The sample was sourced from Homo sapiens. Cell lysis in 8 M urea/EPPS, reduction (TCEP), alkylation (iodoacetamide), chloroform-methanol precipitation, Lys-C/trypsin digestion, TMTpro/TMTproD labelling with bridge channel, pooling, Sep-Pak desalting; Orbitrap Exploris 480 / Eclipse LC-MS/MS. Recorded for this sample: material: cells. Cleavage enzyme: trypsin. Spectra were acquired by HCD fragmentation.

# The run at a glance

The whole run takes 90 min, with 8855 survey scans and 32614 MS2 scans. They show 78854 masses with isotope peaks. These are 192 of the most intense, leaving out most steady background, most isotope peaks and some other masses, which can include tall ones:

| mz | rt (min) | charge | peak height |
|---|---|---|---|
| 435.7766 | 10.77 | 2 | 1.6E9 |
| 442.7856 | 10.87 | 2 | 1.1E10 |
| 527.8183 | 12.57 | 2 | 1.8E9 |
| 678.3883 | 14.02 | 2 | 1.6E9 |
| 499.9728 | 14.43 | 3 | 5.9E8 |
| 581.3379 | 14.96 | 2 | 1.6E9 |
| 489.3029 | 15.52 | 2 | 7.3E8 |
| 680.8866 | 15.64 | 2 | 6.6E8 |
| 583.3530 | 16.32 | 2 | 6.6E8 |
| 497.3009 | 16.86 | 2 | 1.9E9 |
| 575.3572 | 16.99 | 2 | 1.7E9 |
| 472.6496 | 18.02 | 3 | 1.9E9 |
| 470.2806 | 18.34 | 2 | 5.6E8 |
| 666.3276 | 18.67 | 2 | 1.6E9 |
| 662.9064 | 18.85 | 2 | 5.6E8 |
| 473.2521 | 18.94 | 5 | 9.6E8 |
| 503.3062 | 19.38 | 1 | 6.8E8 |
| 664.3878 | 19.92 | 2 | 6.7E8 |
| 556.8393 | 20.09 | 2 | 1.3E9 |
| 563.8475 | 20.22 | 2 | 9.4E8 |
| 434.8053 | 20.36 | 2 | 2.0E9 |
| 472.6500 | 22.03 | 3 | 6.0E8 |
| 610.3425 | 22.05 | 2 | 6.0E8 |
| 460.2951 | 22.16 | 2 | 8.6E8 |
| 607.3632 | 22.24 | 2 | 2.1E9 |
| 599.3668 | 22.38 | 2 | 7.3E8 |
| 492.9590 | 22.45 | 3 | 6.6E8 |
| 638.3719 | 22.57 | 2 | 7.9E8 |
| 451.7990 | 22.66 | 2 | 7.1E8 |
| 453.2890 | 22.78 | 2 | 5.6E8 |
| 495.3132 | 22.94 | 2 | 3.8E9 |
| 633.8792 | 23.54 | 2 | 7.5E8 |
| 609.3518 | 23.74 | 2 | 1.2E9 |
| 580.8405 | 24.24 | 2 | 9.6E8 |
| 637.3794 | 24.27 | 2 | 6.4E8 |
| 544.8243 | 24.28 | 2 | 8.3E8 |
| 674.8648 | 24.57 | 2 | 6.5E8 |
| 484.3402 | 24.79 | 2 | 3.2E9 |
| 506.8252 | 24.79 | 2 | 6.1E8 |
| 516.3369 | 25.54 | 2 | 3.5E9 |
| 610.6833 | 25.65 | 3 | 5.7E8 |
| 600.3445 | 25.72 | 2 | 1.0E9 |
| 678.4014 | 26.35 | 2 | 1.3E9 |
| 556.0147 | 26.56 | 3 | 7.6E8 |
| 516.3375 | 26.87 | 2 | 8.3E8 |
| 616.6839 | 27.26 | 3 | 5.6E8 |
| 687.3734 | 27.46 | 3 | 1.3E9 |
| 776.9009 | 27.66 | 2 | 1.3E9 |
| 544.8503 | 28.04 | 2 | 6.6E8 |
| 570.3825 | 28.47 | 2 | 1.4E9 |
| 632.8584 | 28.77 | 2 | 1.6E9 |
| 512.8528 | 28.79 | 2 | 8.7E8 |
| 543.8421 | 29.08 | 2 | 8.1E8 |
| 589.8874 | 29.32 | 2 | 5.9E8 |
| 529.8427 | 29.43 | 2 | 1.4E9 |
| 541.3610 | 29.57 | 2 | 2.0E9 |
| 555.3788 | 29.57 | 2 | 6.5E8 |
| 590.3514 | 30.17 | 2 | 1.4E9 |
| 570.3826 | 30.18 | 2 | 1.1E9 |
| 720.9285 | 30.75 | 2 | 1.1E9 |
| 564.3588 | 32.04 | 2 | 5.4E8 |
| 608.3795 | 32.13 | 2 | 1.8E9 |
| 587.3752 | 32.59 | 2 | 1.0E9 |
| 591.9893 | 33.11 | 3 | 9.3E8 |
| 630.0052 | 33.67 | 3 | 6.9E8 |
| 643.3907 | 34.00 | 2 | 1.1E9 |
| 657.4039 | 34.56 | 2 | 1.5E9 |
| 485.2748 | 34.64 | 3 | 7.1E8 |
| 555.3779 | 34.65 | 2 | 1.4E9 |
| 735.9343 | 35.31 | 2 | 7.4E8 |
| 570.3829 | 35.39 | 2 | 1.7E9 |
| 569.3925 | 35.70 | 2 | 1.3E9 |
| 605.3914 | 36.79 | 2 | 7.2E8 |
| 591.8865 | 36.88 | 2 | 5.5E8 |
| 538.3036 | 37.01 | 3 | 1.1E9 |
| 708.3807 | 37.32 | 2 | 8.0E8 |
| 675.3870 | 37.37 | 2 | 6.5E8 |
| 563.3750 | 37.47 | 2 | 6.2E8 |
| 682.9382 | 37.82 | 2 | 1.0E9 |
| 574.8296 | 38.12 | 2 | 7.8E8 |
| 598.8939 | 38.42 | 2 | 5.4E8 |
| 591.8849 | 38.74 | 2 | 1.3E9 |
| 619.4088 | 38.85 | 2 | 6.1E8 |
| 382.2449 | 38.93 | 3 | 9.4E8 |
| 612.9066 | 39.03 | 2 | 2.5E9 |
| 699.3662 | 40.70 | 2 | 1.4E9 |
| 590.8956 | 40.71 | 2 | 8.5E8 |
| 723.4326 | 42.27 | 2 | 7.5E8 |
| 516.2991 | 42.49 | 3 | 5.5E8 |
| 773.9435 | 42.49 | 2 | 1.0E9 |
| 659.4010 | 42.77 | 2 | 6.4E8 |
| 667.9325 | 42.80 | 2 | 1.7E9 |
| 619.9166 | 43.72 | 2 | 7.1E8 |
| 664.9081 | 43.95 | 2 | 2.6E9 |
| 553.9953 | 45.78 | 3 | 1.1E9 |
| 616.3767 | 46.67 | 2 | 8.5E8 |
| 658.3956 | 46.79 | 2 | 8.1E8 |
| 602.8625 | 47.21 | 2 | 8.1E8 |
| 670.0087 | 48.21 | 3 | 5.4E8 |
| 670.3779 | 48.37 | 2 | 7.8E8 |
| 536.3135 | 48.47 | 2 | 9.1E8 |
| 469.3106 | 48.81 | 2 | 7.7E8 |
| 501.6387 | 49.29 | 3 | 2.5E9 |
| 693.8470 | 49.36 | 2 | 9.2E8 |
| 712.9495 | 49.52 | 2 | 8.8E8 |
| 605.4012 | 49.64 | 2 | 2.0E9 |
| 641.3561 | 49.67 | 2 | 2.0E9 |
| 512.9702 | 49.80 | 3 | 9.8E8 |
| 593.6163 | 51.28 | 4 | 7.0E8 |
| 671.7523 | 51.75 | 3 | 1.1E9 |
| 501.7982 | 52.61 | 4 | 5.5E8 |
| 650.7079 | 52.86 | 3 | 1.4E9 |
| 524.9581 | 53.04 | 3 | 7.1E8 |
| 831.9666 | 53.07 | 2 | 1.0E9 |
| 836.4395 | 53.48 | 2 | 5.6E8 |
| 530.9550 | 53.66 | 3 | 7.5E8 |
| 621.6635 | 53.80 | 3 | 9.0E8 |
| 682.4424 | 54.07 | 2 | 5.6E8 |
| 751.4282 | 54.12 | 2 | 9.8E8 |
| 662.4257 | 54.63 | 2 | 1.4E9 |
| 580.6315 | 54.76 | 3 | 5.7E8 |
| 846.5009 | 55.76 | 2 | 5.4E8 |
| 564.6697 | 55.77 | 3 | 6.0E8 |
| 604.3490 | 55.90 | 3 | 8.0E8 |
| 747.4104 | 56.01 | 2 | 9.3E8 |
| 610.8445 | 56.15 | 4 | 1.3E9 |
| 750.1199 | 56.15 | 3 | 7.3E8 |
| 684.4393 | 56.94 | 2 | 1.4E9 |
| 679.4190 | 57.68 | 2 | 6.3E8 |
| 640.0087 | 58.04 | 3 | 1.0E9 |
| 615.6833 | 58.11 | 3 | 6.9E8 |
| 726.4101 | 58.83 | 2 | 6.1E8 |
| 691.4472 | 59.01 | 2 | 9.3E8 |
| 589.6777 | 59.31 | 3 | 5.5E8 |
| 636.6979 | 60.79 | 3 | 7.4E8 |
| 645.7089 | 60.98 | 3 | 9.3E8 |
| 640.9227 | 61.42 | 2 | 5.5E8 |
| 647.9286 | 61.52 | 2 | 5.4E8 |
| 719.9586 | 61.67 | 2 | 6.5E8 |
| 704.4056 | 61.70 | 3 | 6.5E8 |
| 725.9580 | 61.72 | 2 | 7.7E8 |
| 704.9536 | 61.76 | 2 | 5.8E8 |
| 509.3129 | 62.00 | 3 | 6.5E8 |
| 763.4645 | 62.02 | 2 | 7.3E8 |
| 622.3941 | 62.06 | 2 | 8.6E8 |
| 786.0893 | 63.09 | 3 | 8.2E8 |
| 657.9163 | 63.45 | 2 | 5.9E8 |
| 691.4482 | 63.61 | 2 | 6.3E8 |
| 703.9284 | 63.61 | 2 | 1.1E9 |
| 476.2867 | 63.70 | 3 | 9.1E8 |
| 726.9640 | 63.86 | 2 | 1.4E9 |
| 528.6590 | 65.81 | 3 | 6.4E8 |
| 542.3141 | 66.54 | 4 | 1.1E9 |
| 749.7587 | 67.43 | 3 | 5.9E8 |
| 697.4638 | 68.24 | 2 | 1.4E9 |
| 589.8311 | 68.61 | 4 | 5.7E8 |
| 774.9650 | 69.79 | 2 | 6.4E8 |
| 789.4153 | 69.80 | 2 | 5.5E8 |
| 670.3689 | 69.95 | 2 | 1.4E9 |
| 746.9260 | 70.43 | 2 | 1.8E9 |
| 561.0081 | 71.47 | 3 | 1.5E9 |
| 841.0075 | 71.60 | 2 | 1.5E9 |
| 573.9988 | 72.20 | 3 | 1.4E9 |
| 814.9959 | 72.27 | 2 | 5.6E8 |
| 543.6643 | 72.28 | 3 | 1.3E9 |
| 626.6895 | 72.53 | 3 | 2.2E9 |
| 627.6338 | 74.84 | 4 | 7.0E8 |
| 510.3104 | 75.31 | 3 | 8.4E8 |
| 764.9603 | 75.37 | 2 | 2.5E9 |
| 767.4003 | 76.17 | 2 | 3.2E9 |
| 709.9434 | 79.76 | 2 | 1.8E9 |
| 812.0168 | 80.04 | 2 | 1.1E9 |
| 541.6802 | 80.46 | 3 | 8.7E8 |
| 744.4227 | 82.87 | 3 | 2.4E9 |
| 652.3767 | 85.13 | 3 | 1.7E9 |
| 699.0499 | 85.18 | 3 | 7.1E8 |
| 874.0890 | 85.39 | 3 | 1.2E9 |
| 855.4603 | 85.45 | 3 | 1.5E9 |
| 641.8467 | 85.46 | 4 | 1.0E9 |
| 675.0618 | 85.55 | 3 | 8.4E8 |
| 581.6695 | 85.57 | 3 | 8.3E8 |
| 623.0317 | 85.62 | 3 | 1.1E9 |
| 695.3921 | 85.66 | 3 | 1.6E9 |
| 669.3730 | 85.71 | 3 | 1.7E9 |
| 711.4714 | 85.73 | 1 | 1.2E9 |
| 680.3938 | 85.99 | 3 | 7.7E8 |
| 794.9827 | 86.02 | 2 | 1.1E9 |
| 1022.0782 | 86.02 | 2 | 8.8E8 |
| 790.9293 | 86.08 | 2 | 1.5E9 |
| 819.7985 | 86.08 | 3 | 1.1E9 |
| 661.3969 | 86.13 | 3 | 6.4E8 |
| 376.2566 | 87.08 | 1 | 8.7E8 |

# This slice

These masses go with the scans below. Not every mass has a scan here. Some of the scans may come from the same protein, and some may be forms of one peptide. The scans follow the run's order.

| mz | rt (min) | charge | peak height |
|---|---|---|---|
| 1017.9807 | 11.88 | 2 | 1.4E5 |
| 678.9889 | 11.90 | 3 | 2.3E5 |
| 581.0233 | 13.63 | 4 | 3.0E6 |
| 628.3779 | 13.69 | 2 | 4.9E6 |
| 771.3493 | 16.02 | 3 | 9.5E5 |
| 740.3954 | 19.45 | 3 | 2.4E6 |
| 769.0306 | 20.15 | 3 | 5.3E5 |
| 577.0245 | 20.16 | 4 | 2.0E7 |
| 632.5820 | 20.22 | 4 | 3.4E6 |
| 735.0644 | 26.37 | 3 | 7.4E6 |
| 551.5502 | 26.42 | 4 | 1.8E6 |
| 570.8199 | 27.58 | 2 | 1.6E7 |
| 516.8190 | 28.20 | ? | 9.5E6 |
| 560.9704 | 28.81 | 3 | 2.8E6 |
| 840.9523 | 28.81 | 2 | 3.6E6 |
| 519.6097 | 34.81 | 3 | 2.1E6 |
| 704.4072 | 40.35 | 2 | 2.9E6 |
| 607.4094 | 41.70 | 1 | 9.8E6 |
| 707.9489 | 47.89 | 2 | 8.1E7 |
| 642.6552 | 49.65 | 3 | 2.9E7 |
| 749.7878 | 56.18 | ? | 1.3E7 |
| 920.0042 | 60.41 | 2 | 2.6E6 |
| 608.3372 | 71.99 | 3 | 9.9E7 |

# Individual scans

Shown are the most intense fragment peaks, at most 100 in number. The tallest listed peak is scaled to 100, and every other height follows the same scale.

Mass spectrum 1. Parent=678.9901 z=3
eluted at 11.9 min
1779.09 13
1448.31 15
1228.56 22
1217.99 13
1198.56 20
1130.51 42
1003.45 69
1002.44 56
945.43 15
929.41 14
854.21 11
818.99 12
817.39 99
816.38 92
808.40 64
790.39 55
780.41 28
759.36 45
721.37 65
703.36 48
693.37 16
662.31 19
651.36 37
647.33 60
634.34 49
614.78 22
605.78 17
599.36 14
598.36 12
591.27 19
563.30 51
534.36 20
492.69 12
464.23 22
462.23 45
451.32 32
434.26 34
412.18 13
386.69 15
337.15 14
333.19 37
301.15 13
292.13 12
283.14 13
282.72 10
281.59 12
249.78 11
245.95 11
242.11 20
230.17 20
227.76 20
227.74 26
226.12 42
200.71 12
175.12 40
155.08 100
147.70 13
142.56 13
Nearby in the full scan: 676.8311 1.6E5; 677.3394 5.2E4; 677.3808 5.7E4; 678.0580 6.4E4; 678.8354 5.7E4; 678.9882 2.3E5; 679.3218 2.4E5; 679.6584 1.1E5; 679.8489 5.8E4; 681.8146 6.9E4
Peptide matches:
* (+304.21)-EEASSPGAGEGPAEEGTR	99%
Protein: Protein FAM83H (FAM83H, Q6ZRV2)
Peaks accounted for: 155.08: PG internal | 175.12: y1 | 226.12: PGA internal | 242.11: SPG internal | 283.14: PGAG internal | 333.19: y3 | 412.18: PGAGE internal | 434.26: b1 | 462.23: y4 | 563.30: b2 | 591.27: y5 | 634.34: b3 | 662.31: y6 | 693.37: a4 | 703.36: b4-H2O | 721.37: b4 | 759.36: y7 | 780.41: a5 | 790.39: b5-H2O | 808.40: b5 | 816.38: y8 | 945.43: y9 | 1002.44: y10 | 1003.45: y10 M+1 | 1130.51: y12

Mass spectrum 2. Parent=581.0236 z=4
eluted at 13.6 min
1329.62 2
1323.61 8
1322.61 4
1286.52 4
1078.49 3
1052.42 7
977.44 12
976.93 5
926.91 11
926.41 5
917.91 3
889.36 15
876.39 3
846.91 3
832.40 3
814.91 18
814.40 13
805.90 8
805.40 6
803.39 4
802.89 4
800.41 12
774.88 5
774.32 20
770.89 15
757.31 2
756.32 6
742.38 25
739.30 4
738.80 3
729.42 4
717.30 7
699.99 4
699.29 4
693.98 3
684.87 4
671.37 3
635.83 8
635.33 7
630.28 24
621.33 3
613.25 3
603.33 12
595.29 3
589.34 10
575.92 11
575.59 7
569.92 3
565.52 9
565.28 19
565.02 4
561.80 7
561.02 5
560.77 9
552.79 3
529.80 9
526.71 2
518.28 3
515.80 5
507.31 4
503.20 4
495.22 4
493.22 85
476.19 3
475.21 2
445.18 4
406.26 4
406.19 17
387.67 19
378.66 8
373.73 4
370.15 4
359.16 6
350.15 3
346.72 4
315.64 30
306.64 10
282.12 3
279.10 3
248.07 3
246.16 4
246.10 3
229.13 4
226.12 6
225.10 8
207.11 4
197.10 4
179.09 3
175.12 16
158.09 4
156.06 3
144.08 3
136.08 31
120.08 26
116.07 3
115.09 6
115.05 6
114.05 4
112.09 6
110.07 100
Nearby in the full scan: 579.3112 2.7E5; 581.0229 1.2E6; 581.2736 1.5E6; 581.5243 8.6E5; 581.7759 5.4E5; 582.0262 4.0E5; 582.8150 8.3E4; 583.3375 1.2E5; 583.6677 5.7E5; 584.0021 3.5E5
Peptide matches:
* (+304.21)-TTM(+15.99)RPQSFYDGSHSC(+57.02)AR	99%
Protein: S-methyl-5'-thioadenosine phosphorylase (MTAP, Q13126)
Peaks accounted for: 110.07: Imm-H | 112.09: Imm-R-NH3 | 120.08: Imm-F | 136.08: Imm-Y | 158.09: y1-NH3 | 175.12: y1 | 197.10: SH-CO internal | 225.10: SH internal | 226.12: PQ internal | 229.13: y2-NH3 | 246.16: y2 | 248.07: SC(+57.02) internal | 279.10: YD internal | 282.12: GSH internal | 306.64: y5-H2O²⁺ | 315.64: y5²⁺ | 350.15: y6-H2O²⁺ | 359.16: y6²⁺ | 378.66: y7-H2O²⁺ | 387.67: y7²⁺ | 406.19: y3 | 406.26: b1 | 445.18: y8²⁺ | 475.21: y4-H2O | 476.19: y4-NH3 | 493.22: y4 | 507.31: b2 | 518.28: b6²⁺ | 526.71: y9²⁺ | 552.79: b7-H2O²⁺ | 561.80: b7²⁺ | 565.02: precursor-CH4SO⁴⁺ | 613.25: y5-NH3 | 630.28: y5 | 635.33: b8²⁺ | 635.83: b8²⁺ M+1 | 699.29: y6-H2O | 717.30: y6 | 756.32: y13²⁺ | 774.32: y7 | 802.89: b11²⁺ | 803.39: b11²⁺ M+1 | 889.36: y8 | 1052.42: y9 | 1286.52: y11

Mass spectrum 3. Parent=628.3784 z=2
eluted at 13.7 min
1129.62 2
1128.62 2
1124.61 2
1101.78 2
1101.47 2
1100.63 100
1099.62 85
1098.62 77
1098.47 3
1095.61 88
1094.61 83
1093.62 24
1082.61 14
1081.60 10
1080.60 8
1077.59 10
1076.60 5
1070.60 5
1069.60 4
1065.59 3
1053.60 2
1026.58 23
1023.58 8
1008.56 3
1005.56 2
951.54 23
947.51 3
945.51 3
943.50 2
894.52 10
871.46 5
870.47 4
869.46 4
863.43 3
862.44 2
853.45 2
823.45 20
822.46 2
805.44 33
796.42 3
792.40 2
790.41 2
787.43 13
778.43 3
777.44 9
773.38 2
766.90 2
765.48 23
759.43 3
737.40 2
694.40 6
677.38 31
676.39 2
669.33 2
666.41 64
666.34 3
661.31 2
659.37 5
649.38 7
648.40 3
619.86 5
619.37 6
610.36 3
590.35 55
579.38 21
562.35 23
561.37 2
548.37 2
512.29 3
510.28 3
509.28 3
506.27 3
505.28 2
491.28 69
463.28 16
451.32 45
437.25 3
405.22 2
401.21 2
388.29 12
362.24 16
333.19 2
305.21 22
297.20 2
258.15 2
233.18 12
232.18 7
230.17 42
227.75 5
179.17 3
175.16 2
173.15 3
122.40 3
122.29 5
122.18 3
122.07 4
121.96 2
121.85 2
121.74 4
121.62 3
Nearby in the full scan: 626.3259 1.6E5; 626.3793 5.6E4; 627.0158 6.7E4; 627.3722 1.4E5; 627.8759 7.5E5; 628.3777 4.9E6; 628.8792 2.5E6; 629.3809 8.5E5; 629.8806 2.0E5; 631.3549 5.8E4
Peptide matches:
* (+304.21)-DAVSAGK(+304.21)	65%
* something else	35%
Protein: Lysosome-associated membrane glycoprotein 5 (LAMP5, Q9UJQ1), if the peptide is right
Peaks accounted for: 258.15: AVS internal | 305.21: tag ion | 451.32: y1 | 463.28: a2 | 491.28: b2 | 561.37: y3-H2O | 562.35: a3 | 579.38: y3 | 590.35: b3 | 619.37: precursor-H2O²⁺ | 619.86: precursor-NH3²⁺ | 648.40: y4-H2O | 649.38: y4-NH3 | 659.37: b4-H2O | 666.41: y4 | 677.38: b4 | 765.48: y5 | 777.44: a6 | 787.43: b6-H2O | 805.44: b6

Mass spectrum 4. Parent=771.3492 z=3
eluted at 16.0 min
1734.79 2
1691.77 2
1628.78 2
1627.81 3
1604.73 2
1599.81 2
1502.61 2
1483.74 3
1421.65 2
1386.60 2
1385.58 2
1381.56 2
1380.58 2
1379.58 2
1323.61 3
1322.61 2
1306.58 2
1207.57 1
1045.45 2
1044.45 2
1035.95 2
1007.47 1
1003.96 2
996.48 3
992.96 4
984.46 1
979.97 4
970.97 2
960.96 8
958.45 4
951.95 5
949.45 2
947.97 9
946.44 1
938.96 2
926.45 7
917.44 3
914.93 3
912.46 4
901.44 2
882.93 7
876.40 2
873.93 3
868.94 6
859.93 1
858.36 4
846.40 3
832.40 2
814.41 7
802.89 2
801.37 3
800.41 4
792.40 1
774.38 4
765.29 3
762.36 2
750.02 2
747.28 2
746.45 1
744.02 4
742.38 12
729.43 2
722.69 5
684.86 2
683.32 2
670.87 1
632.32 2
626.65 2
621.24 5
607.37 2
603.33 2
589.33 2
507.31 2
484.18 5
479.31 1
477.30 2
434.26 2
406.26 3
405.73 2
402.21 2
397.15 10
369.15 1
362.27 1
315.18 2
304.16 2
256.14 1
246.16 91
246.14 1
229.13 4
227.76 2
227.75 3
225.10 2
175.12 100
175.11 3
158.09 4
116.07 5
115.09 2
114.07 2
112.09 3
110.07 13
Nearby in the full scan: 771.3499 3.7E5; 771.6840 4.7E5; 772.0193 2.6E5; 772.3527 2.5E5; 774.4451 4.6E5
Compared with scan 2, this peptide measures about 9.04 Da lighter. Shared peaks include scan 2's b1, b2, b11²⁺, y1 and y2. Shifted by that mass: scan 2's y3 to 397.15, y4 to 484.18, y5 to 621.24, y7 to 765.29.
Peptide matches:
* (+304.21)-TTM(+15.99)RPQSFYDGSHSC(+47.98)AR	90%
Protein: S-methyl-5'-thioadenosine phosphorylase (MTAP, Q13126)
Peaks accounted for: 110.07: Imm-H | 112.09: Imm-R-NH3 | 158.09: y1-NH3 | 175.12: y1 | 225.10: SH internal | 229.13: y2-NH3 | 246.16: y2 | 369.15: GSHS internal | 397.15: y3 | 405.73: b4²⁺ | 406.26: b1 | 479.31: a2 | 484.18: y4 | 507.31: b2 | 621.24: y5 | 746.45: b4-CH4SO | 747.28: y7-H2O | 750.02: precursor-CH4SO³⁺ | 765.29: y7 | 774.38: b10²⁺ | 802.89: b11²⁺ | 846.40: b12²⁺ | 914.93: b13²⁺ | 949.45: b14-H2O²⁺ | 958.45: b14²⁺ | 1483.74: b10-CH4SO | 1627.81: b12-CH4SO

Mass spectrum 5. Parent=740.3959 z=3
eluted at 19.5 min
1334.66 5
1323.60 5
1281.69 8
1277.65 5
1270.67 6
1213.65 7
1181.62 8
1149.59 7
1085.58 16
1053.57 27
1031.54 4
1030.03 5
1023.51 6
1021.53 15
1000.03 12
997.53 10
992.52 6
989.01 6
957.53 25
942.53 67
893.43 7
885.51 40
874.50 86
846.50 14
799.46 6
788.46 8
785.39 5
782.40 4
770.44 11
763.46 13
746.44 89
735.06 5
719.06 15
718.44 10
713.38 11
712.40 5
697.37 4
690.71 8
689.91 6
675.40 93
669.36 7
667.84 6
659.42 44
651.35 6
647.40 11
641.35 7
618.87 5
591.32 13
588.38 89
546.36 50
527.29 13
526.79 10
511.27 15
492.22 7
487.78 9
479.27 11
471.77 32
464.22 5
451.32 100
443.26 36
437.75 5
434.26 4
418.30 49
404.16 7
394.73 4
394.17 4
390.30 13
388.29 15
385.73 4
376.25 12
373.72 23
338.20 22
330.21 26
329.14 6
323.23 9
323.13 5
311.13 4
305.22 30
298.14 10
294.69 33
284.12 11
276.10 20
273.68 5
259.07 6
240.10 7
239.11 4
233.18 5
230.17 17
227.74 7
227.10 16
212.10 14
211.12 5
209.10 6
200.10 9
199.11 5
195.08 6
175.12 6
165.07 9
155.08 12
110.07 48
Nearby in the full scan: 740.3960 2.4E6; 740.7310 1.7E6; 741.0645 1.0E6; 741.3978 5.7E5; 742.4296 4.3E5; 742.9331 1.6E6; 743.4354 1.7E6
Peptide matches:
* (+304.21)-LQEAQM(+15.99)QQGPEAHK(+304.21)	99%
Protein: mRNA export factor GLE1 (GLE1, Q53GS7)
Peaks accounted for: 110.07: Imm-H | 155.08: GP internal | 199.11: PE-CO internal | 200.10: AQ internal | 209.10: AH internal | 227.10: PE internal | 276.10: QM(+15.99) internal | 284.12: GPE internal | 294.69: y2²⁺ | 298.14: PEA internal | 305.22: tag ion | 311.13: QEA-H2O internal | 329.14: QEA internal | 330.21: y3²⁺ | 385.73: y4-H2O²⁺ | 390.30: a1 | 394.73: y4²⁺ | 404.16: QM(+15.99)Q internal | 418.30: b1 | 434.26: y5-H2O²⁺ | 443.26: y5²⁺ | 451.32: y1 | 471.77: y6²⁺ | 526.79: y7-H2O²⁺ | 527.29: y7-NH3²⁺ | 546.36: b2 | 588.38: y2 | 591.32: y8-NH3²⁺ | 647.40: a3 | 659.42: y3 | 675.40: b3 | 718.44: a4 | 719.06: precursor-CH4SO³⁺ | 746.44: b4 | 770.44: y4-H2O | 788.46: y4 | 846.50: a5 | 874.50: b5 | 885.51: y5 | 942.53: y6 | 957.53: b6-CH4SO | 1021.53: b6 | 1053.57: y7-NH3 | 1085.58: b7-CH4SO | 1149.59: b7 | 1181.62: y8-NH3 | 1213.65: b8-CH4SO | 1270.67: b9-CH4SO | 1277.65: b8 | 1281.69: y9-CH4SO | 1334.66: b9

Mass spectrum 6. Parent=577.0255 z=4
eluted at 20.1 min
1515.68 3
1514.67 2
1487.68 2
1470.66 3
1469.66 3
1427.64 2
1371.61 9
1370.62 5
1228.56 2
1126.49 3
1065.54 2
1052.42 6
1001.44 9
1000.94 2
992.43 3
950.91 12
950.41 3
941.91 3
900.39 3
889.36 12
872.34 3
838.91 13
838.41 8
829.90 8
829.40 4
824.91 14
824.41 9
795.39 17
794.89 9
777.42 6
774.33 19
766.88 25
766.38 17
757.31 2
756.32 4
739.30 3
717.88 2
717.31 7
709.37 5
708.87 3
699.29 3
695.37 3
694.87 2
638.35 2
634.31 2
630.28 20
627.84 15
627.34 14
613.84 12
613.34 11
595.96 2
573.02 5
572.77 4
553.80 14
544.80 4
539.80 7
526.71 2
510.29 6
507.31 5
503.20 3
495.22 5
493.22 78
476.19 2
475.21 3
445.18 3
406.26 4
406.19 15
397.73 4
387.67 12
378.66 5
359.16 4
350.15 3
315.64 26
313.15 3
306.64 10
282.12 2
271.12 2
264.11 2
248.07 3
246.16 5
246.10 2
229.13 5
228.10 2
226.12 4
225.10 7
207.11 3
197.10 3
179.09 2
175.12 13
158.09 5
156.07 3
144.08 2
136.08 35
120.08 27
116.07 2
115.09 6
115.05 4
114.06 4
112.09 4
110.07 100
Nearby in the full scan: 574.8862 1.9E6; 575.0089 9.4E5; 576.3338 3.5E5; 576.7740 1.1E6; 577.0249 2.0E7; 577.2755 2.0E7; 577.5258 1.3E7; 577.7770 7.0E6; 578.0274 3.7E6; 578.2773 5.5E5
Against scan 2, this peptide measures about 15.99 Da lighter. The peaks in common include scan 2's y6²⁺, y7, y7²⁺, y8, y8²⁺, y9, y9²⁺ and y13²⁺. Moved by the same mass, divided by the ion's charge: scan 2's b6²⁺ to 510.29, b7²⁺ to 553.80, b8²⁺ to 627.34, b11²⁺ to 794.89.
Peptide matches:
* (+304.21)-TTMRPQSFYDGSHSC(+57.02)AR	99%
Protein: S-methyl-5'-thioadenosine phosphorylase (MTAP, Q13126)
Peaks accounted for: 110.07: Imm-H | 112.09: Imm-R-NH3 | 120.08: Imm-F | 136.08: Imm-Y | 158.09: y1-NH3 | 175.12: y1 | 197.10: SH-CO internal | 225.10: SH internal | 226.12: PQ internal | 229.13: y2-NH3 | 246.16: y2 | 248.07: SC(+57.02) internal | 264.11: GSH-H2O internal | 282.12: GSH internal | 306.64: y5-H2O²⁺ | 313.15: PQS internal | 315.64: y5²⁺ | 350.15: y6-H2O²⁺ | 359.16: y6²⁺ | 378.66: y7-H2O²⁺ | 387.67: y7²⁺ | 397.73: b4²⁺ | 406.19: y3 | 406.26: b1 | 445.18: y8²⁺ | 475.21: y4-H2O | 476.19: y4-NH3 | 493.22: y4 | 507.31: b2 | 510.29: b6²⁺ | 526.71: y9²⁺ | 544.80: b7-H2O²⁺ | 553.80: b7²⁺ | 572.77: precursor-NH3⁴⁺ | 573.02: precursor-NH3⁴⁺ M+1 | 627.34: b8²⁺ | 627.84: b8²⁺ M+1 | 630.28: y5 | 638.35: b3 | 699.29: y6-H2O | 708.87: b9²⁺ | 709.37: b9²⁺ M+1 | 717.31: y6 | 756.32: y13²⁺ | 757.31: y7-NH3 | 766.38: b10²⁺ | 766.88: b10²⁺ M+1 | 774.33: y7 | 777.42: b4-NH3 | 794.89: b11²⁺ | 795.39: b11²⁺ M+1 | 829.40: b12-H2O²⁺ | 829.90: b12-NH3²⁺ | 838.41: b12²⁺ | 838.91: b12²⁺ M+1 | 872.34: y8-NH3 | 889.36: y8 | 941.91: y16-NH3²⁺ | 950.41: y16²⁺ | 1052.42: y9

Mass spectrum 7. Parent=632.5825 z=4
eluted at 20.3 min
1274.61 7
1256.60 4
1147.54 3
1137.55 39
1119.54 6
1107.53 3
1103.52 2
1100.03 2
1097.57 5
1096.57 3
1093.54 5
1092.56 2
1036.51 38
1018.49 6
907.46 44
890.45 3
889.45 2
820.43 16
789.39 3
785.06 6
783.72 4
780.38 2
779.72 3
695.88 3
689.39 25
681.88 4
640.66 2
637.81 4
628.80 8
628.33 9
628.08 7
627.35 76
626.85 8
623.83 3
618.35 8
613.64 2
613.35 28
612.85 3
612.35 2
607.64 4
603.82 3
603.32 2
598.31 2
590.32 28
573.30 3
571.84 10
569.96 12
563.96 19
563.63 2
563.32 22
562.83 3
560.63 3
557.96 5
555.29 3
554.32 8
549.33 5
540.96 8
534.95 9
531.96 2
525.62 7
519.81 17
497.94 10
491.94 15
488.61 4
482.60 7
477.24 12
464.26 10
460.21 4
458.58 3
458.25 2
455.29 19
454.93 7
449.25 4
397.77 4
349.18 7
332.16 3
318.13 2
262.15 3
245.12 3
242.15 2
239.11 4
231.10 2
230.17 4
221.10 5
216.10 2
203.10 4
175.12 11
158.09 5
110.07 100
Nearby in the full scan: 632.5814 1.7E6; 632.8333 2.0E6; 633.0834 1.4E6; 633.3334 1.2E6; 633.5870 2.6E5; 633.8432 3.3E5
Peptide matches:
* (+304.21)-GK(+304.21)DESQHTESMVLQSSR	98%
Protein: mRNA export factor GLE1 (GLE1, Q53GS7)
Peaks accounted for: 110.07: Imm-H | 158.09: y1-NH3 | 175.12: y1 | 203.10: TE-CO internal | 216.10: SQ internal | 221.10: HT-H2O internal | 231.10: TE internal | 239.11: HT internal | 242.15: LQ internal | 245.12: y2-NH3 | 262.15: y2 | 318.13: TES internal | 332.16: y3-NH3 | 349.18: y3 | 397.77: b2²⁺ | 455.29: b3²⁺ | 460.21: y4-NH3 | 464.26: b7³⁺ | 477.24: y4 | 497.94: b8³⁺ | 519.81: b4²⁺ | 540.96: b9³⁺ | 554.32: b5-H2O²⁺ | 563.32: b5²⁺ | 569.96: b10³⁺ | 573.30: y5-NH3 | 590.32: y5 | 613.64: b11³⁺ | 618.35: b6-H2O²⁺ | 627.35: b6²⁺ | 628.08: precursor-H2O⁴⁺ | 628.33: precursor-H2O⁴⁺ M+1 | 628.80: y11-H2O²⁺ | 637.81: y11²⁺ | 689.39: y6 | 695.88: b7²⁺ | 820.43: y7 | 889.45: y8-H2O | 890.45: y8-NH3 | 907.46: y8 | 1018.49: y9-H2O | 1036.51: y9 | 1119.54: y10-H2O | 1137.55: y10 | 1256.60: y11-H2O | 1274.61: y11

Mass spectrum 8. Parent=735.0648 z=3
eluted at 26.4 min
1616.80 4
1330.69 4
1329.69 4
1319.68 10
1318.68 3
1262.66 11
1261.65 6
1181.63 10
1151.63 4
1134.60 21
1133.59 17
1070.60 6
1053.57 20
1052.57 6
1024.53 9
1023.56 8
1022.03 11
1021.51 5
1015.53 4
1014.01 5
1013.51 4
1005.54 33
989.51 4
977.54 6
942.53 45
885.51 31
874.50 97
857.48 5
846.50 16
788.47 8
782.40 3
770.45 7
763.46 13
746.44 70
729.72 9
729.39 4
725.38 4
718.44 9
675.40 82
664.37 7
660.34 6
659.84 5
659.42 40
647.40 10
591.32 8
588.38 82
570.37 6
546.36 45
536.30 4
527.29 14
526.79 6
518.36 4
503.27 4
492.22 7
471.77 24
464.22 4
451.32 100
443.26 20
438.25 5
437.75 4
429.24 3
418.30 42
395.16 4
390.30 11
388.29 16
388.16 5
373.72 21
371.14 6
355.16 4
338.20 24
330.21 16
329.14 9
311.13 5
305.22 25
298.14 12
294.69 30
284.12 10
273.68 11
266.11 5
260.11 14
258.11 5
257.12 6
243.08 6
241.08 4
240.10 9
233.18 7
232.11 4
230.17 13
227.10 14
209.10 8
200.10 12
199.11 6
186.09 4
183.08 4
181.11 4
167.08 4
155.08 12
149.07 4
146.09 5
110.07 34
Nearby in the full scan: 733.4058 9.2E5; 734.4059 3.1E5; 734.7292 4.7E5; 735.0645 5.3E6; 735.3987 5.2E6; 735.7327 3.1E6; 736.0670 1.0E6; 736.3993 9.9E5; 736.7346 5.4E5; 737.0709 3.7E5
Relative to scan 5, this peptide measures about 15.99 Da lighter. The peaks in common include that scan's y2²⁺, y3, y3²⁺, y4, y5, y5²⁺, y6 and y6²⁺. Moved by the same mass: that scan's b6 to 1005.54, b7 to 1133.59, b8 to 1261.65, b9 to 1318.68.
Peptide matches:
* (+304.21)-LQEAQMQQGPEAHK(+304.21)	99%
Protein: mRNA export factor GLE1 (GLE1, Q53GS7)
Peaks accounted for: 110.07: Imm-H | 155.08: GP internal | 181.11: AH-CO internal | 186.09: QG internal | 199.11: PE-CO internal | 200.10: AQ internal | 209.10: AH internal | 227.10: PE internal | 232.11: QM-CO internal | 240.10: QE-H2O internal | 257.12: QQ internal | 258.11: QE internal | 260.11: QM internal | 266.11: GPE-H2O internal | 284.12: GPE internal | 294.69: y2²⁺ | 298.14: PEA internal | 305.22: tag ion | 311.13: QEA-H2O internal | 329.14: QEA internal | 330.21: y3²⁺ | 355.16: GPEA internal | 388.16: QMQ internal | 390.30: a1 | 418.30: b1 | 443.26: y5²⁺ | 451.32: y1 | 471.77: y6²⁺ | 518.36: a2 | 526.79: y7-H2O²⁺ | 527.29: y7-NH3²⁺ | 546.36: b2 | 570.37: y2-H2O | 588.38: y2 | 591.32: y8-NH3²⁺ | 647.40: a3 | 659.42: y3 | 675.40: b3 | 718.44: a4 | 746.44: b4 | 770.45: y4-H2O | 788.47: y4 | 846.50: a5 | 857.48: b5-NH3 | 874.50: b5 | 885.51: y5 | 942.53: y6 | 977.54: a6 | 1005.54: b6 | 1052.57: y7-H2O | 1053.57: y7-NH3 | 1070.60: y7 | 1133.59: b7 | 1134.60: b7 M+1 | 1181.63: y8-NH3 | 1261.65: b8 | 1318.68: b9 | 1329.69: y9 | 1330.69: y9 M+1

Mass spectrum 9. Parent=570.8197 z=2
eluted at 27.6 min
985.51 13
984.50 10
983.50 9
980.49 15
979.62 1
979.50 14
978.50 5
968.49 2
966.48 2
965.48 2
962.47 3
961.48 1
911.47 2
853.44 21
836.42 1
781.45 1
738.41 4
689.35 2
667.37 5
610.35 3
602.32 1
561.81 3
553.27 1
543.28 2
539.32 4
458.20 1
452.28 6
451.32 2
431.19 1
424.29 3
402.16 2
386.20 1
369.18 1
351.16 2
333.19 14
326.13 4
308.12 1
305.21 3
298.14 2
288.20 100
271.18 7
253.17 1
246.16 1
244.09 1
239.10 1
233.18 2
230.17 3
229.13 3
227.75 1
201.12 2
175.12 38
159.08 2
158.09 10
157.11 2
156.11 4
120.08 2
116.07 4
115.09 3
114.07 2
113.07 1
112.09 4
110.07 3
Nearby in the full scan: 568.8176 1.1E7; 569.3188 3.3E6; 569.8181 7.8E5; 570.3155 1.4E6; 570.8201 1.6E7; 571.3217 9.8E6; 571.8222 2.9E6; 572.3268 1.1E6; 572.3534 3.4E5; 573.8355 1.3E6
Peptide matches:
* (+304.21)-FSAGADIR	99%
Protein: Peroxisomal bifunctional enzyme (EHHADH, Q08426)
Peaks accounted for: 112.09: Imm-R-NH3 | 120.08: Imm-F | 157.11: y1-H2O | 158.09: y1-NH3 | 159.08: SA internal | 175.12: y1 | 244.09: GAD internal | 271.18: y2-NH3 | 288.20: y2 | 305.21: tag ion | 386.20: y3-NH3 | 424.29: a1 | 452.28: b1 | 539.32: b2 | 561.81: precursor-H2O²⁺ | 602.32: y6 | 610.35: b3 | 667.37: b4 | 689.35: y7 | 738.41: b5 | 853.44: b6

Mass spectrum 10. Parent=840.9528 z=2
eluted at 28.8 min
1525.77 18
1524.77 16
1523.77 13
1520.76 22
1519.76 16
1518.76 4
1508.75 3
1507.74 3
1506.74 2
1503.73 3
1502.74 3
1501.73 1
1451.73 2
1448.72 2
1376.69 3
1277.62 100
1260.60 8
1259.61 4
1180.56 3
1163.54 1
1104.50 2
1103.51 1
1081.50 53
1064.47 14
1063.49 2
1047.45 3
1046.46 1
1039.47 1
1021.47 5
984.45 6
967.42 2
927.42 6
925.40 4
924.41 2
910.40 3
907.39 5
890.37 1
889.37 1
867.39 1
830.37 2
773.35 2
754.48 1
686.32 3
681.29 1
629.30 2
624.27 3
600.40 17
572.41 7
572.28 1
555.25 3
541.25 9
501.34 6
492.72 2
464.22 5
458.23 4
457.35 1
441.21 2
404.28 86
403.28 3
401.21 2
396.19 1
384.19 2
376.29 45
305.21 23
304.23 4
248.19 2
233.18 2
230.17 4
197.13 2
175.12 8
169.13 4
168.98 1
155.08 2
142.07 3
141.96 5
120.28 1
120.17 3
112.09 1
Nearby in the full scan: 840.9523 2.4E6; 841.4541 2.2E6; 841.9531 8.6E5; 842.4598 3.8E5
Peptide matches:
* (+304.21)-VPVPGPGSGGNGPER	99%
Protein: Protein FAM83H (FAM83H, Q6ZRV2)
Peaks accounted for: 112.09: Imm-R-NH3 | 155.08: PG internal | 169.13: PV-CO internal | 175.12: y1 | 197.13: PV internal | 305.21: tag ion | 376.29: a1 | 384.19: y3-NH3 | 396.19: PGPGS internal | 401.21: y3 | 404.28: b1 | 441.21: y4-NH3 | 458.23: y4 | 464.22: y10²⁺ | 492.72: y11²⁺ | 501.34: b2 | 541.25: y12²⁺ | 555.25: y5-NH3 | 572.28: y5 | 572.41: a3 | 600.40: b3 | 629.30: y6 | 686.32: y7 | 754.48: b5 | 773.35: y8 | 830.37: y9 | 910.40: y10-NH3 | 927.42: y10 | 967.42: y11-NH3 | 984.45: y11 | 1063.49: y12-H2O | 1064.47: y12-NH3 | 1081.50: y12 | 1163.54: y13-NH3 | 1180.56: y13 | 1259.61: y14-H2O | 1260.60: y14-NH3 | 1277.62: y14

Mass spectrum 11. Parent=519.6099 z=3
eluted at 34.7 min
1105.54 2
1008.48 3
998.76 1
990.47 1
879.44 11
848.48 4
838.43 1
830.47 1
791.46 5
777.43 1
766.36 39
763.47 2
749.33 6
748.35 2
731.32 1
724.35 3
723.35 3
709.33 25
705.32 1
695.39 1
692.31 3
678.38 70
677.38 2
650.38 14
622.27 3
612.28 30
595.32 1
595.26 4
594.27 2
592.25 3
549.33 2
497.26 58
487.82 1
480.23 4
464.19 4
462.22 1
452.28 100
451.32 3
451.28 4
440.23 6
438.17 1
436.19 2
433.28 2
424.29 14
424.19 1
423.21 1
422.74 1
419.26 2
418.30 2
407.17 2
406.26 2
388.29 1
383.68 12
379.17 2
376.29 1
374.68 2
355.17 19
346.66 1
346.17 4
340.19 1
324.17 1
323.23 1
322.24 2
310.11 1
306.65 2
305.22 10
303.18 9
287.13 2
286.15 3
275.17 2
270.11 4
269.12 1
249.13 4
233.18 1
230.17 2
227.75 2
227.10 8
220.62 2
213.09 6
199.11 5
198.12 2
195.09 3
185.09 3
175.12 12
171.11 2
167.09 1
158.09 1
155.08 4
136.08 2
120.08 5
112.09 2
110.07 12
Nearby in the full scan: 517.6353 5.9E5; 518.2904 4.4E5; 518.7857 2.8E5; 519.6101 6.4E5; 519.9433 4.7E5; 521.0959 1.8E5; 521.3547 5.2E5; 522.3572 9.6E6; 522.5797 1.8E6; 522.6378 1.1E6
Peptide matches:
* (+304.21)-FPELGPDGHQR	99%
Protein: Protein FAM83H (FAM83H, Q6ZRV2)
Peaks accounted for: 110.07: Imm-H | 112.09: Imm-R-NH3 | 120.08: Imm-F | 155.08: GP internal | 158.09: y1-NH3 | 167.09: GH-CO internal | 171.11: LG internal | 175.12: y1 | 185.09: PD-CO internal | 195.09: GH internal | 199.11: PE-CO internal | 213.09: PD internal | 220.62: y3²⁺ | 227.10: PE internal | 249.13: y4²⁺ | 270.11: GPD internal | 286.15: y2-NH3 | 303.18: y2 | 305.22: tag ion | 306.65: y5²⁺ | 310.11: DGH internal | 340.19: PEL internal | 346.17: y6-H2O²⁺ | 346.66: y6-NH3²⁺ | 355.17: y6²⁺ | 374.68: y7-H2O²⁺ | 383.68: y7²⁺ | 407.17: PDGH internal | 423.21: y3-NH3 | 424.29: a1 | 438.17: DGHQ internal | 440.23: y3 | 452.28: b1 | 480.23: y4-NH3 | 497.26: y4 | 549.33: b2 | 594.27: y5-H2O | 595.26: y5-NH3 | 612.28: y5 | 650.38: a3 | 678.38: b3 | 692.31: y6-NH3 | 709.33: y6 | 748.35: y7-H2O | 749.33: y7-NH3 | 766.36: y7 | 791.46: b4 | 830.47: b5-H2O | 848.48: b5 | 879.44: y8 | 990.47: y9-H2O | 1008.48: y9 | 1105.54: y10

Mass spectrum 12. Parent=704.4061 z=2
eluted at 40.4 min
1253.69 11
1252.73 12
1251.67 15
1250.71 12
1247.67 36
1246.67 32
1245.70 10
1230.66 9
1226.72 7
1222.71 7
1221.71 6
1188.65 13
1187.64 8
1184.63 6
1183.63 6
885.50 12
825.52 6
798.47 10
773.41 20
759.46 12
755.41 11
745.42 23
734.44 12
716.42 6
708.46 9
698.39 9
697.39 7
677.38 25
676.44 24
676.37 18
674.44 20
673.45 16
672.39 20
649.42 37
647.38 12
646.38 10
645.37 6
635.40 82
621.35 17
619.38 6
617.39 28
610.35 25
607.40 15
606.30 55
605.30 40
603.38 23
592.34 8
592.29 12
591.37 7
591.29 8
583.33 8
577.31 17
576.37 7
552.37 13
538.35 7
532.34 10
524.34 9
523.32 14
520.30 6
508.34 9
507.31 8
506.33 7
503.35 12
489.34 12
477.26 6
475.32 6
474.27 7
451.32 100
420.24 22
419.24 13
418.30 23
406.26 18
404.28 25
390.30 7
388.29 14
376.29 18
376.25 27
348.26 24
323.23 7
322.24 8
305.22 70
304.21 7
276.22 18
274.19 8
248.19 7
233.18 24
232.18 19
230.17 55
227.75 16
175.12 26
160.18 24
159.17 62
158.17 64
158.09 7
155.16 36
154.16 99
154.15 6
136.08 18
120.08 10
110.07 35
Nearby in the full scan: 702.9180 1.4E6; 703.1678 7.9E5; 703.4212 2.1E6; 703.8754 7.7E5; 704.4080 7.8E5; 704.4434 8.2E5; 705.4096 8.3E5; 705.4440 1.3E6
Peptide matches:
* (+304.21)-AFSYPSK(+304.21)	90%
Protein: Zinc finger protein 575 (ZNF575, Q86XF7) (or a close relative)
Peaks accounted for: 120.08: Imm-F | 136.08: Imm-Y | 305.22: tag ion | 348.26: a1 | 376.25: b1 | 451.32: y1 | 523.32: b2 | 538.35: y2 | 592.34: b3-H2O | 610.35: b3 | 617.39: y3-H2O | 635.40: y3 | 745.42: a4 | 755.41: b4-H2O | 773.41: b4 | 798.47: y4 | 885.50: y5

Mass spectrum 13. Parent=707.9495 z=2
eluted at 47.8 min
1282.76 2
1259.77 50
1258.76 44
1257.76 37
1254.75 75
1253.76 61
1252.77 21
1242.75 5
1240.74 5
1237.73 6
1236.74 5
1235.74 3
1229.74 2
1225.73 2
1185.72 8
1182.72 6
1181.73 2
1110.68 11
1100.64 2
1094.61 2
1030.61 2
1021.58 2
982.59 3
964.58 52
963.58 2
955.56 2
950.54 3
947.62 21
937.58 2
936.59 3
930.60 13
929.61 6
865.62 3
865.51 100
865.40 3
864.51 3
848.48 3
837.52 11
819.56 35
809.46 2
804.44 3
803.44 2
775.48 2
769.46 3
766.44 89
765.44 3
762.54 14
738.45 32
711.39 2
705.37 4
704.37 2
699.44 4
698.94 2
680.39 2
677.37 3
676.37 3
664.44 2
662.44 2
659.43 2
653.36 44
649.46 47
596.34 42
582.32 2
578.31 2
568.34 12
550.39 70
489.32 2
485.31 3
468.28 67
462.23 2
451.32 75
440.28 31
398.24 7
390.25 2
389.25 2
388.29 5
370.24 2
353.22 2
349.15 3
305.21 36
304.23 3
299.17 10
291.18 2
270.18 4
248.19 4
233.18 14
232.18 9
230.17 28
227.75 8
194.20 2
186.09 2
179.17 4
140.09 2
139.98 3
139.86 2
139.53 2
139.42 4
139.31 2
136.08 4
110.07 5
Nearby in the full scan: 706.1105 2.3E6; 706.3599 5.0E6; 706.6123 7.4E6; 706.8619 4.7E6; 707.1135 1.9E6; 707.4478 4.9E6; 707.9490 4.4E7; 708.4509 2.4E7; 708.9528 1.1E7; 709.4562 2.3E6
Peptide matches:
* (+304.21)-YQGLVVK(+304.21)	99%
Protein: E3 UFM1-protein ligase 1 (UFL1, O94874) (or a close relative)
Peaks accounted for: 136.08: Imm-Y | 186.09: QG internal | 270.18: GLV internal | 299.17: QGL internal | 305.21: tag ion | 398.24: QGLV internal | 440.28: a1 | 451.32: y1 | 468.28: b1 | 550.39: y2 | 568.34: a2 | 596.34: b2 | 649.46: y3 | 653.36: b3 | 698.94: precursor-H2O²⁺ | 699.44: precursor-NH3²⁺ | 738.45: a4 | 762.54: y4 | 766.44: b4 | 819.56: y5 | 837.52: a5 | 848.48: b5-NH3 | 865.51: b5 | 930.60: y6-NH3 | 947.62: y6 | 964.58: b6

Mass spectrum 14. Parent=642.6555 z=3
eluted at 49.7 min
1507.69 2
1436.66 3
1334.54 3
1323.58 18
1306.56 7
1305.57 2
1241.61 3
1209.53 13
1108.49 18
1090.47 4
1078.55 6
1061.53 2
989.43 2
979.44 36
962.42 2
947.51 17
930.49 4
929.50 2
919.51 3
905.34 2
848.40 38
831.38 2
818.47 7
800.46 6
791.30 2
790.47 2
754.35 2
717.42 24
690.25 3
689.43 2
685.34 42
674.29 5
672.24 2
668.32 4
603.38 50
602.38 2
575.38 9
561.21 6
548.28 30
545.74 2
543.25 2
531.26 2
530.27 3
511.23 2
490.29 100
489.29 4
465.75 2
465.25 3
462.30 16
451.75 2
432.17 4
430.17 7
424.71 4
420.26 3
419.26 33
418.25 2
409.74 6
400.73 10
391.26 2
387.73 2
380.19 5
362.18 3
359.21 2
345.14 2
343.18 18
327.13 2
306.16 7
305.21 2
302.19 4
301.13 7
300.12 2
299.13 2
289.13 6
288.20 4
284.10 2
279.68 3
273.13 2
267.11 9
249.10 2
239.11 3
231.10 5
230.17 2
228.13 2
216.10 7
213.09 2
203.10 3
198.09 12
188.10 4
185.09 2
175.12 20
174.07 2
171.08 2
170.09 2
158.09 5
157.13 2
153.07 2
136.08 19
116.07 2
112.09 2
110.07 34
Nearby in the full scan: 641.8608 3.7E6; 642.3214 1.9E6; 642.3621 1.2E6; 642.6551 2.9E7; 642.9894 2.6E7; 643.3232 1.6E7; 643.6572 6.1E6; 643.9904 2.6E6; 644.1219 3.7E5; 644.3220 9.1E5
Peptide matches:
* (+304.21)-NAINTEMYHEIMR	99%
Protein: Enoyl-CoA delta isomerase 2 (ECI2, O75521)
Peaks accounted for: 110.07: Imm-H | 112.09: Imm-R-NH3 | 136.08: Imm-Y | 158.09: y1-NH3 | 175.12: y1 | 188.10: NT-CO internal | 198.09: NT-H2O internal | 203.10: TE-CO internal | 213.09: TE-H2O internal | 216.10: NT internal | 228.13: IN internal | 231.10: TE internal | 239.11: HE-CO internal | 249.10: HE-H2O internal | 267.11: HE internal | 273.13: YH-CO internal | 289.13: y2-NH3 | 301.13: YH internal | 305.21: tag ion | 306.16: y2 | 327.13: NTE-H2O internal | 343.18: y5²⁺ | 345.14: NTE internal | 362.18: HEI-H2O internal | 380.19: HEI internal | 391.26: a1 | 419.26: b1 | 424.71: y6²⁺ | 430.17: YHE internal | 432.17: MYH internal | 462.30: a2 | 490.29: b2 | 511.23: HEIM internal | 530.27: y4-H2O | 531.26: y4-NH3 | 543.25: YHEI internal | 545.74: y8-H2O²⁺ | 548.28: y4 | 561.21: EMYH internal | 575.38: a3 | 603.38: b3 | 668.32: y5-NH3 | 685.34: y5 | 689.43: a4 | 717.42: b4 | 754.35: b10²⁺ | 790.47: a5 | 800.46: b5-H2O | 818.47: b5 | 831.38: y6-NH3 | 848.40: y6 | 919.51: a6 | 929.50: b6-H2O | 930.49: b6-NH3 | 947.51: b6 | 962.42: y7-NH3 | 979.44: y7 | 1061.53: b7-NH3 | 1078.55: b7 | 1090.47: y8-H2O | 1108.49: y8 | 1209.53: y9 | 1241.61: b8 | 1305.57: y10-H2O | 1306.56: y10-NH3 | 1323.58: y10 | 1436.66: y11

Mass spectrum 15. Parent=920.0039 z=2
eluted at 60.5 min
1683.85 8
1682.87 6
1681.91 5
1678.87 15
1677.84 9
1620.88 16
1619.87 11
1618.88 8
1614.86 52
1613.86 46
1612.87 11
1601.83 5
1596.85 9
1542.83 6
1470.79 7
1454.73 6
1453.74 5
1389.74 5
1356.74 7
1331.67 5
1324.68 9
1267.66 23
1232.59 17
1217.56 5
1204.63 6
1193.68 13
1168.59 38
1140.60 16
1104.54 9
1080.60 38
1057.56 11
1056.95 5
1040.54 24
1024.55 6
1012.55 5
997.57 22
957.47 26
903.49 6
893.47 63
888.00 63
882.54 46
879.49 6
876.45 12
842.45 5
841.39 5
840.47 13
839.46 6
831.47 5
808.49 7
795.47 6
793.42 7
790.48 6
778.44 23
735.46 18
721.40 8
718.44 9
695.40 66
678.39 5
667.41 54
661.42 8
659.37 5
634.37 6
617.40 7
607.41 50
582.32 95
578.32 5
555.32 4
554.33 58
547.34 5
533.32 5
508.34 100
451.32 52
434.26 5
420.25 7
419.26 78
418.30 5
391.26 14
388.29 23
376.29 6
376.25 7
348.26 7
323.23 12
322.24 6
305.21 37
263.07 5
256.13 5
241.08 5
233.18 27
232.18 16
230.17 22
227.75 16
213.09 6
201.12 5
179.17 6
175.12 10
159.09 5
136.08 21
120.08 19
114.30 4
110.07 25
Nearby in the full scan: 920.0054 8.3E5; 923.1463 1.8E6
Peptide matches:
* (+304.21)-NYIM(+15.99)DFQVGK(+304.21)	99%
Protein: Retinol-binding protein 1 (RBP1, P09455)
Peaks accounted for: 120.08: Imm-F | 136.08: Imm-Y | 263.07: M(+15.99)D internal | 305.21: tag ion | 391.26: a1 | 419.26: b1 | 451.32: y1 | 508.34: y2 | 554.33: a2 | 582.32: b2 | 607.41: y3 | 667.41: a3 | 695.40: b3 | 718.44: y4-NH3 | 735.46: y4 | 778.44: b4-CH4SO | 842.45: b4 | 882.54: y5 | 888.00: precursor-CH4SO²⁺ | 893.47: b5-CH4SO | 957.47: b5 | 997.57: y6 | 1040.54: b6-CH4SO | 1080.60: y7-CH4SO | 1104.54: b6 | 1168.59: b7-CH4SO | 1193.68: y8-CH4SO | 1232.59: b7 | 1267.66: b8-CH4SO | 1324.68: b9-CH4SO | 1331.67: b8 | 1356.74: y9-CH4SO

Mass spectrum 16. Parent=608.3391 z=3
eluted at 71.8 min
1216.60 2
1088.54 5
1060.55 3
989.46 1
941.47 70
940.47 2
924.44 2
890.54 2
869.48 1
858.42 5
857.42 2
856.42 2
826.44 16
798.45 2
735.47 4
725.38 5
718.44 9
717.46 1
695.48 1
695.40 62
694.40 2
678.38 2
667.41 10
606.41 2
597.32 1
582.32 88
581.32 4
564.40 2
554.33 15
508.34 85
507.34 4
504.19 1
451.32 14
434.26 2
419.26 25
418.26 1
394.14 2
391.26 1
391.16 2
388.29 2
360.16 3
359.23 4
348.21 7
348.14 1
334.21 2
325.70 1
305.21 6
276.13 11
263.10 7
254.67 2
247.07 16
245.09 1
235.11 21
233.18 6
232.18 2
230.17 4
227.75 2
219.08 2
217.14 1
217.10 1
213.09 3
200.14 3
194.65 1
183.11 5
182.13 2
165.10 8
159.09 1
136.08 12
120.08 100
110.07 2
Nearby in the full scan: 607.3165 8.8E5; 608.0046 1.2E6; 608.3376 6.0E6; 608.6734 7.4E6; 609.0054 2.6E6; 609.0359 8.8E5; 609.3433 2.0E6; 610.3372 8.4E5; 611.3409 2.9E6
Relative to scan 15, this peptide measures about 16.00 Da lighter. Recurring here: that scan's b1, b2, b3, y1, y2 and y4. Moved by the same mass: scan 15's b4 to 826.44, b5 to 941.47, b6 to 1088.54, b7 to 1216.60.
Peptide matches:
* (+304.21)-NYIMDFQVGK(+304.21)	99%
Protein: Retinol-binding protein 1 (RBP1, P09455)
Peaks accounted for: 120.08: Imm-F | 136.08: Imm-Y | 219.08: MD-CO internal | 235.11: DF-CO internal | 247.07: MD internal | 254.67: y2²⁺ | 263.10: DF internal | 276.13: FQ internal | 305.21: tag ion | 360.16: IMD internal | 391.16: DFQ internal | 391.26: a1 | 394.14: MDF internal | 419.26: b1 | 451.32: y1 | 508.34: y2 | 554.33: a2 | 582.32: b2 | 667.41: a3 | 678.38: b3-NH3 | 695.40: b3 | 717.46: y4-H2O | 718.44: y4-NH3 | 735.47: y4 | 798.45: a4 | 826.44: b4 | 924.44: b5-NH3 | 941.47: b5 | 1060.55: a6 | 1088.54: b6 | 1216.60: b7

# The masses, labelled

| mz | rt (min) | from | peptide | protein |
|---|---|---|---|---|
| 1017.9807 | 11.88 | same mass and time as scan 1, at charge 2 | (+304.21)-EEASSPGAGEGPAEEGTR | FAM83H |
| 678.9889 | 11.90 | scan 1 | (+304.21)-EEASSPGAGEGPAEEGTR | FAM83H |
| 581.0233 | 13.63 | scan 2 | (+304.21)-TTM(+15.99)RPQSFYDGSHSC(+57.02)AR | MTAP |
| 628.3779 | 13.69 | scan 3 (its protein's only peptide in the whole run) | (+304.21)-DAVSAGK(+304.21) (uncertain) | LAMP5, if the peptide is right (rests on one peptide) |
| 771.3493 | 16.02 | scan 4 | (+304.21)-TTM(+15.99)RPQSFYDGSHSC(+47.98)AR | MTAP |
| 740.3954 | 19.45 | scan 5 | (+304.21)-LQEAQM(+15.99)QQGPEAHK(+304.21) | GLE1 |
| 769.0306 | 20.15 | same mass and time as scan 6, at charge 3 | (+304.21)-TTMRPQSFYDGSHSC(+57.02)AR | MTAP |
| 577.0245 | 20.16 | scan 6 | (+304.21)-TTMRPQSFYDGSHSC(+57.02)AR | MTAP |
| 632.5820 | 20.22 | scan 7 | (+304.21)-GK(+304.21)DESQHTESMVLQSSR | GLE1 |
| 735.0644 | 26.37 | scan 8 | (+304.21)-LQEAQMQQGPEAHK(+304.21) | GLE1 |
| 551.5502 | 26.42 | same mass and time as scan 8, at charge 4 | (+304.21)-LQEAQMQQGPEAHK(+304.21) | GLE1 |
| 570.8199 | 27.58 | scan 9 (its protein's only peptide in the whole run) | (+304.21)-FSAGADIR | EHHADH (rests on one peptide) |
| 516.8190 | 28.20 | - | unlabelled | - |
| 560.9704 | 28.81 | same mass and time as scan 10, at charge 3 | (+304.21)-VPVPGPGSGGNGPER | FAM83H |
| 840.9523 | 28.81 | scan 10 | (+304.21)-VPVPGPGSGGNGPER | FAM83H |
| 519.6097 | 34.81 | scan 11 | (+304.21)-FPELGPDGHQR | FAM83H |
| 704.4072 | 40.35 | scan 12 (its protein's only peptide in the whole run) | (+304.21)-AFSYPSK(+304.21) | ZNF575 (or a close relative) (rests on one peptide) |
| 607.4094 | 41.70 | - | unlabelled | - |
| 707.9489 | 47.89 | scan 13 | (+304.21)-YQGLVVK(+304.21) | UFL1 (or a close relative) |
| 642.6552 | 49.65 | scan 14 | (+304.21)-NAINTEMYHEIMR | ECI2 |
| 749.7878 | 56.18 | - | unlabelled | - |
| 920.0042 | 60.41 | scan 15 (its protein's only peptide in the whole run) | (+304.21)-NYIM(+15.99)DFQVGK(+304.21) | RBP1 (rests on one peptide) |
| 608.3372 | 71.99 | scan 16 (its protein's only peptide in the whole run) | (+304.21)-NYIMDFQVGK(+304.21) | RBP1 (rests on one peptide) |

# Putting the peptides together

- Scans 1, 10 and 11: 3 peptides of Protein FAM83H (FAM83H, Q6ZRV2). These scans cover residues 497-507, 640-654 and 1143-1160 of its 1179 residues.
- Scans 5, 7 and 8: 2 peptides of mRNA export factor GLE1 (GLE1, Q53GS7). These scans cover residues 108-124 and 348-361 of its 698 residues.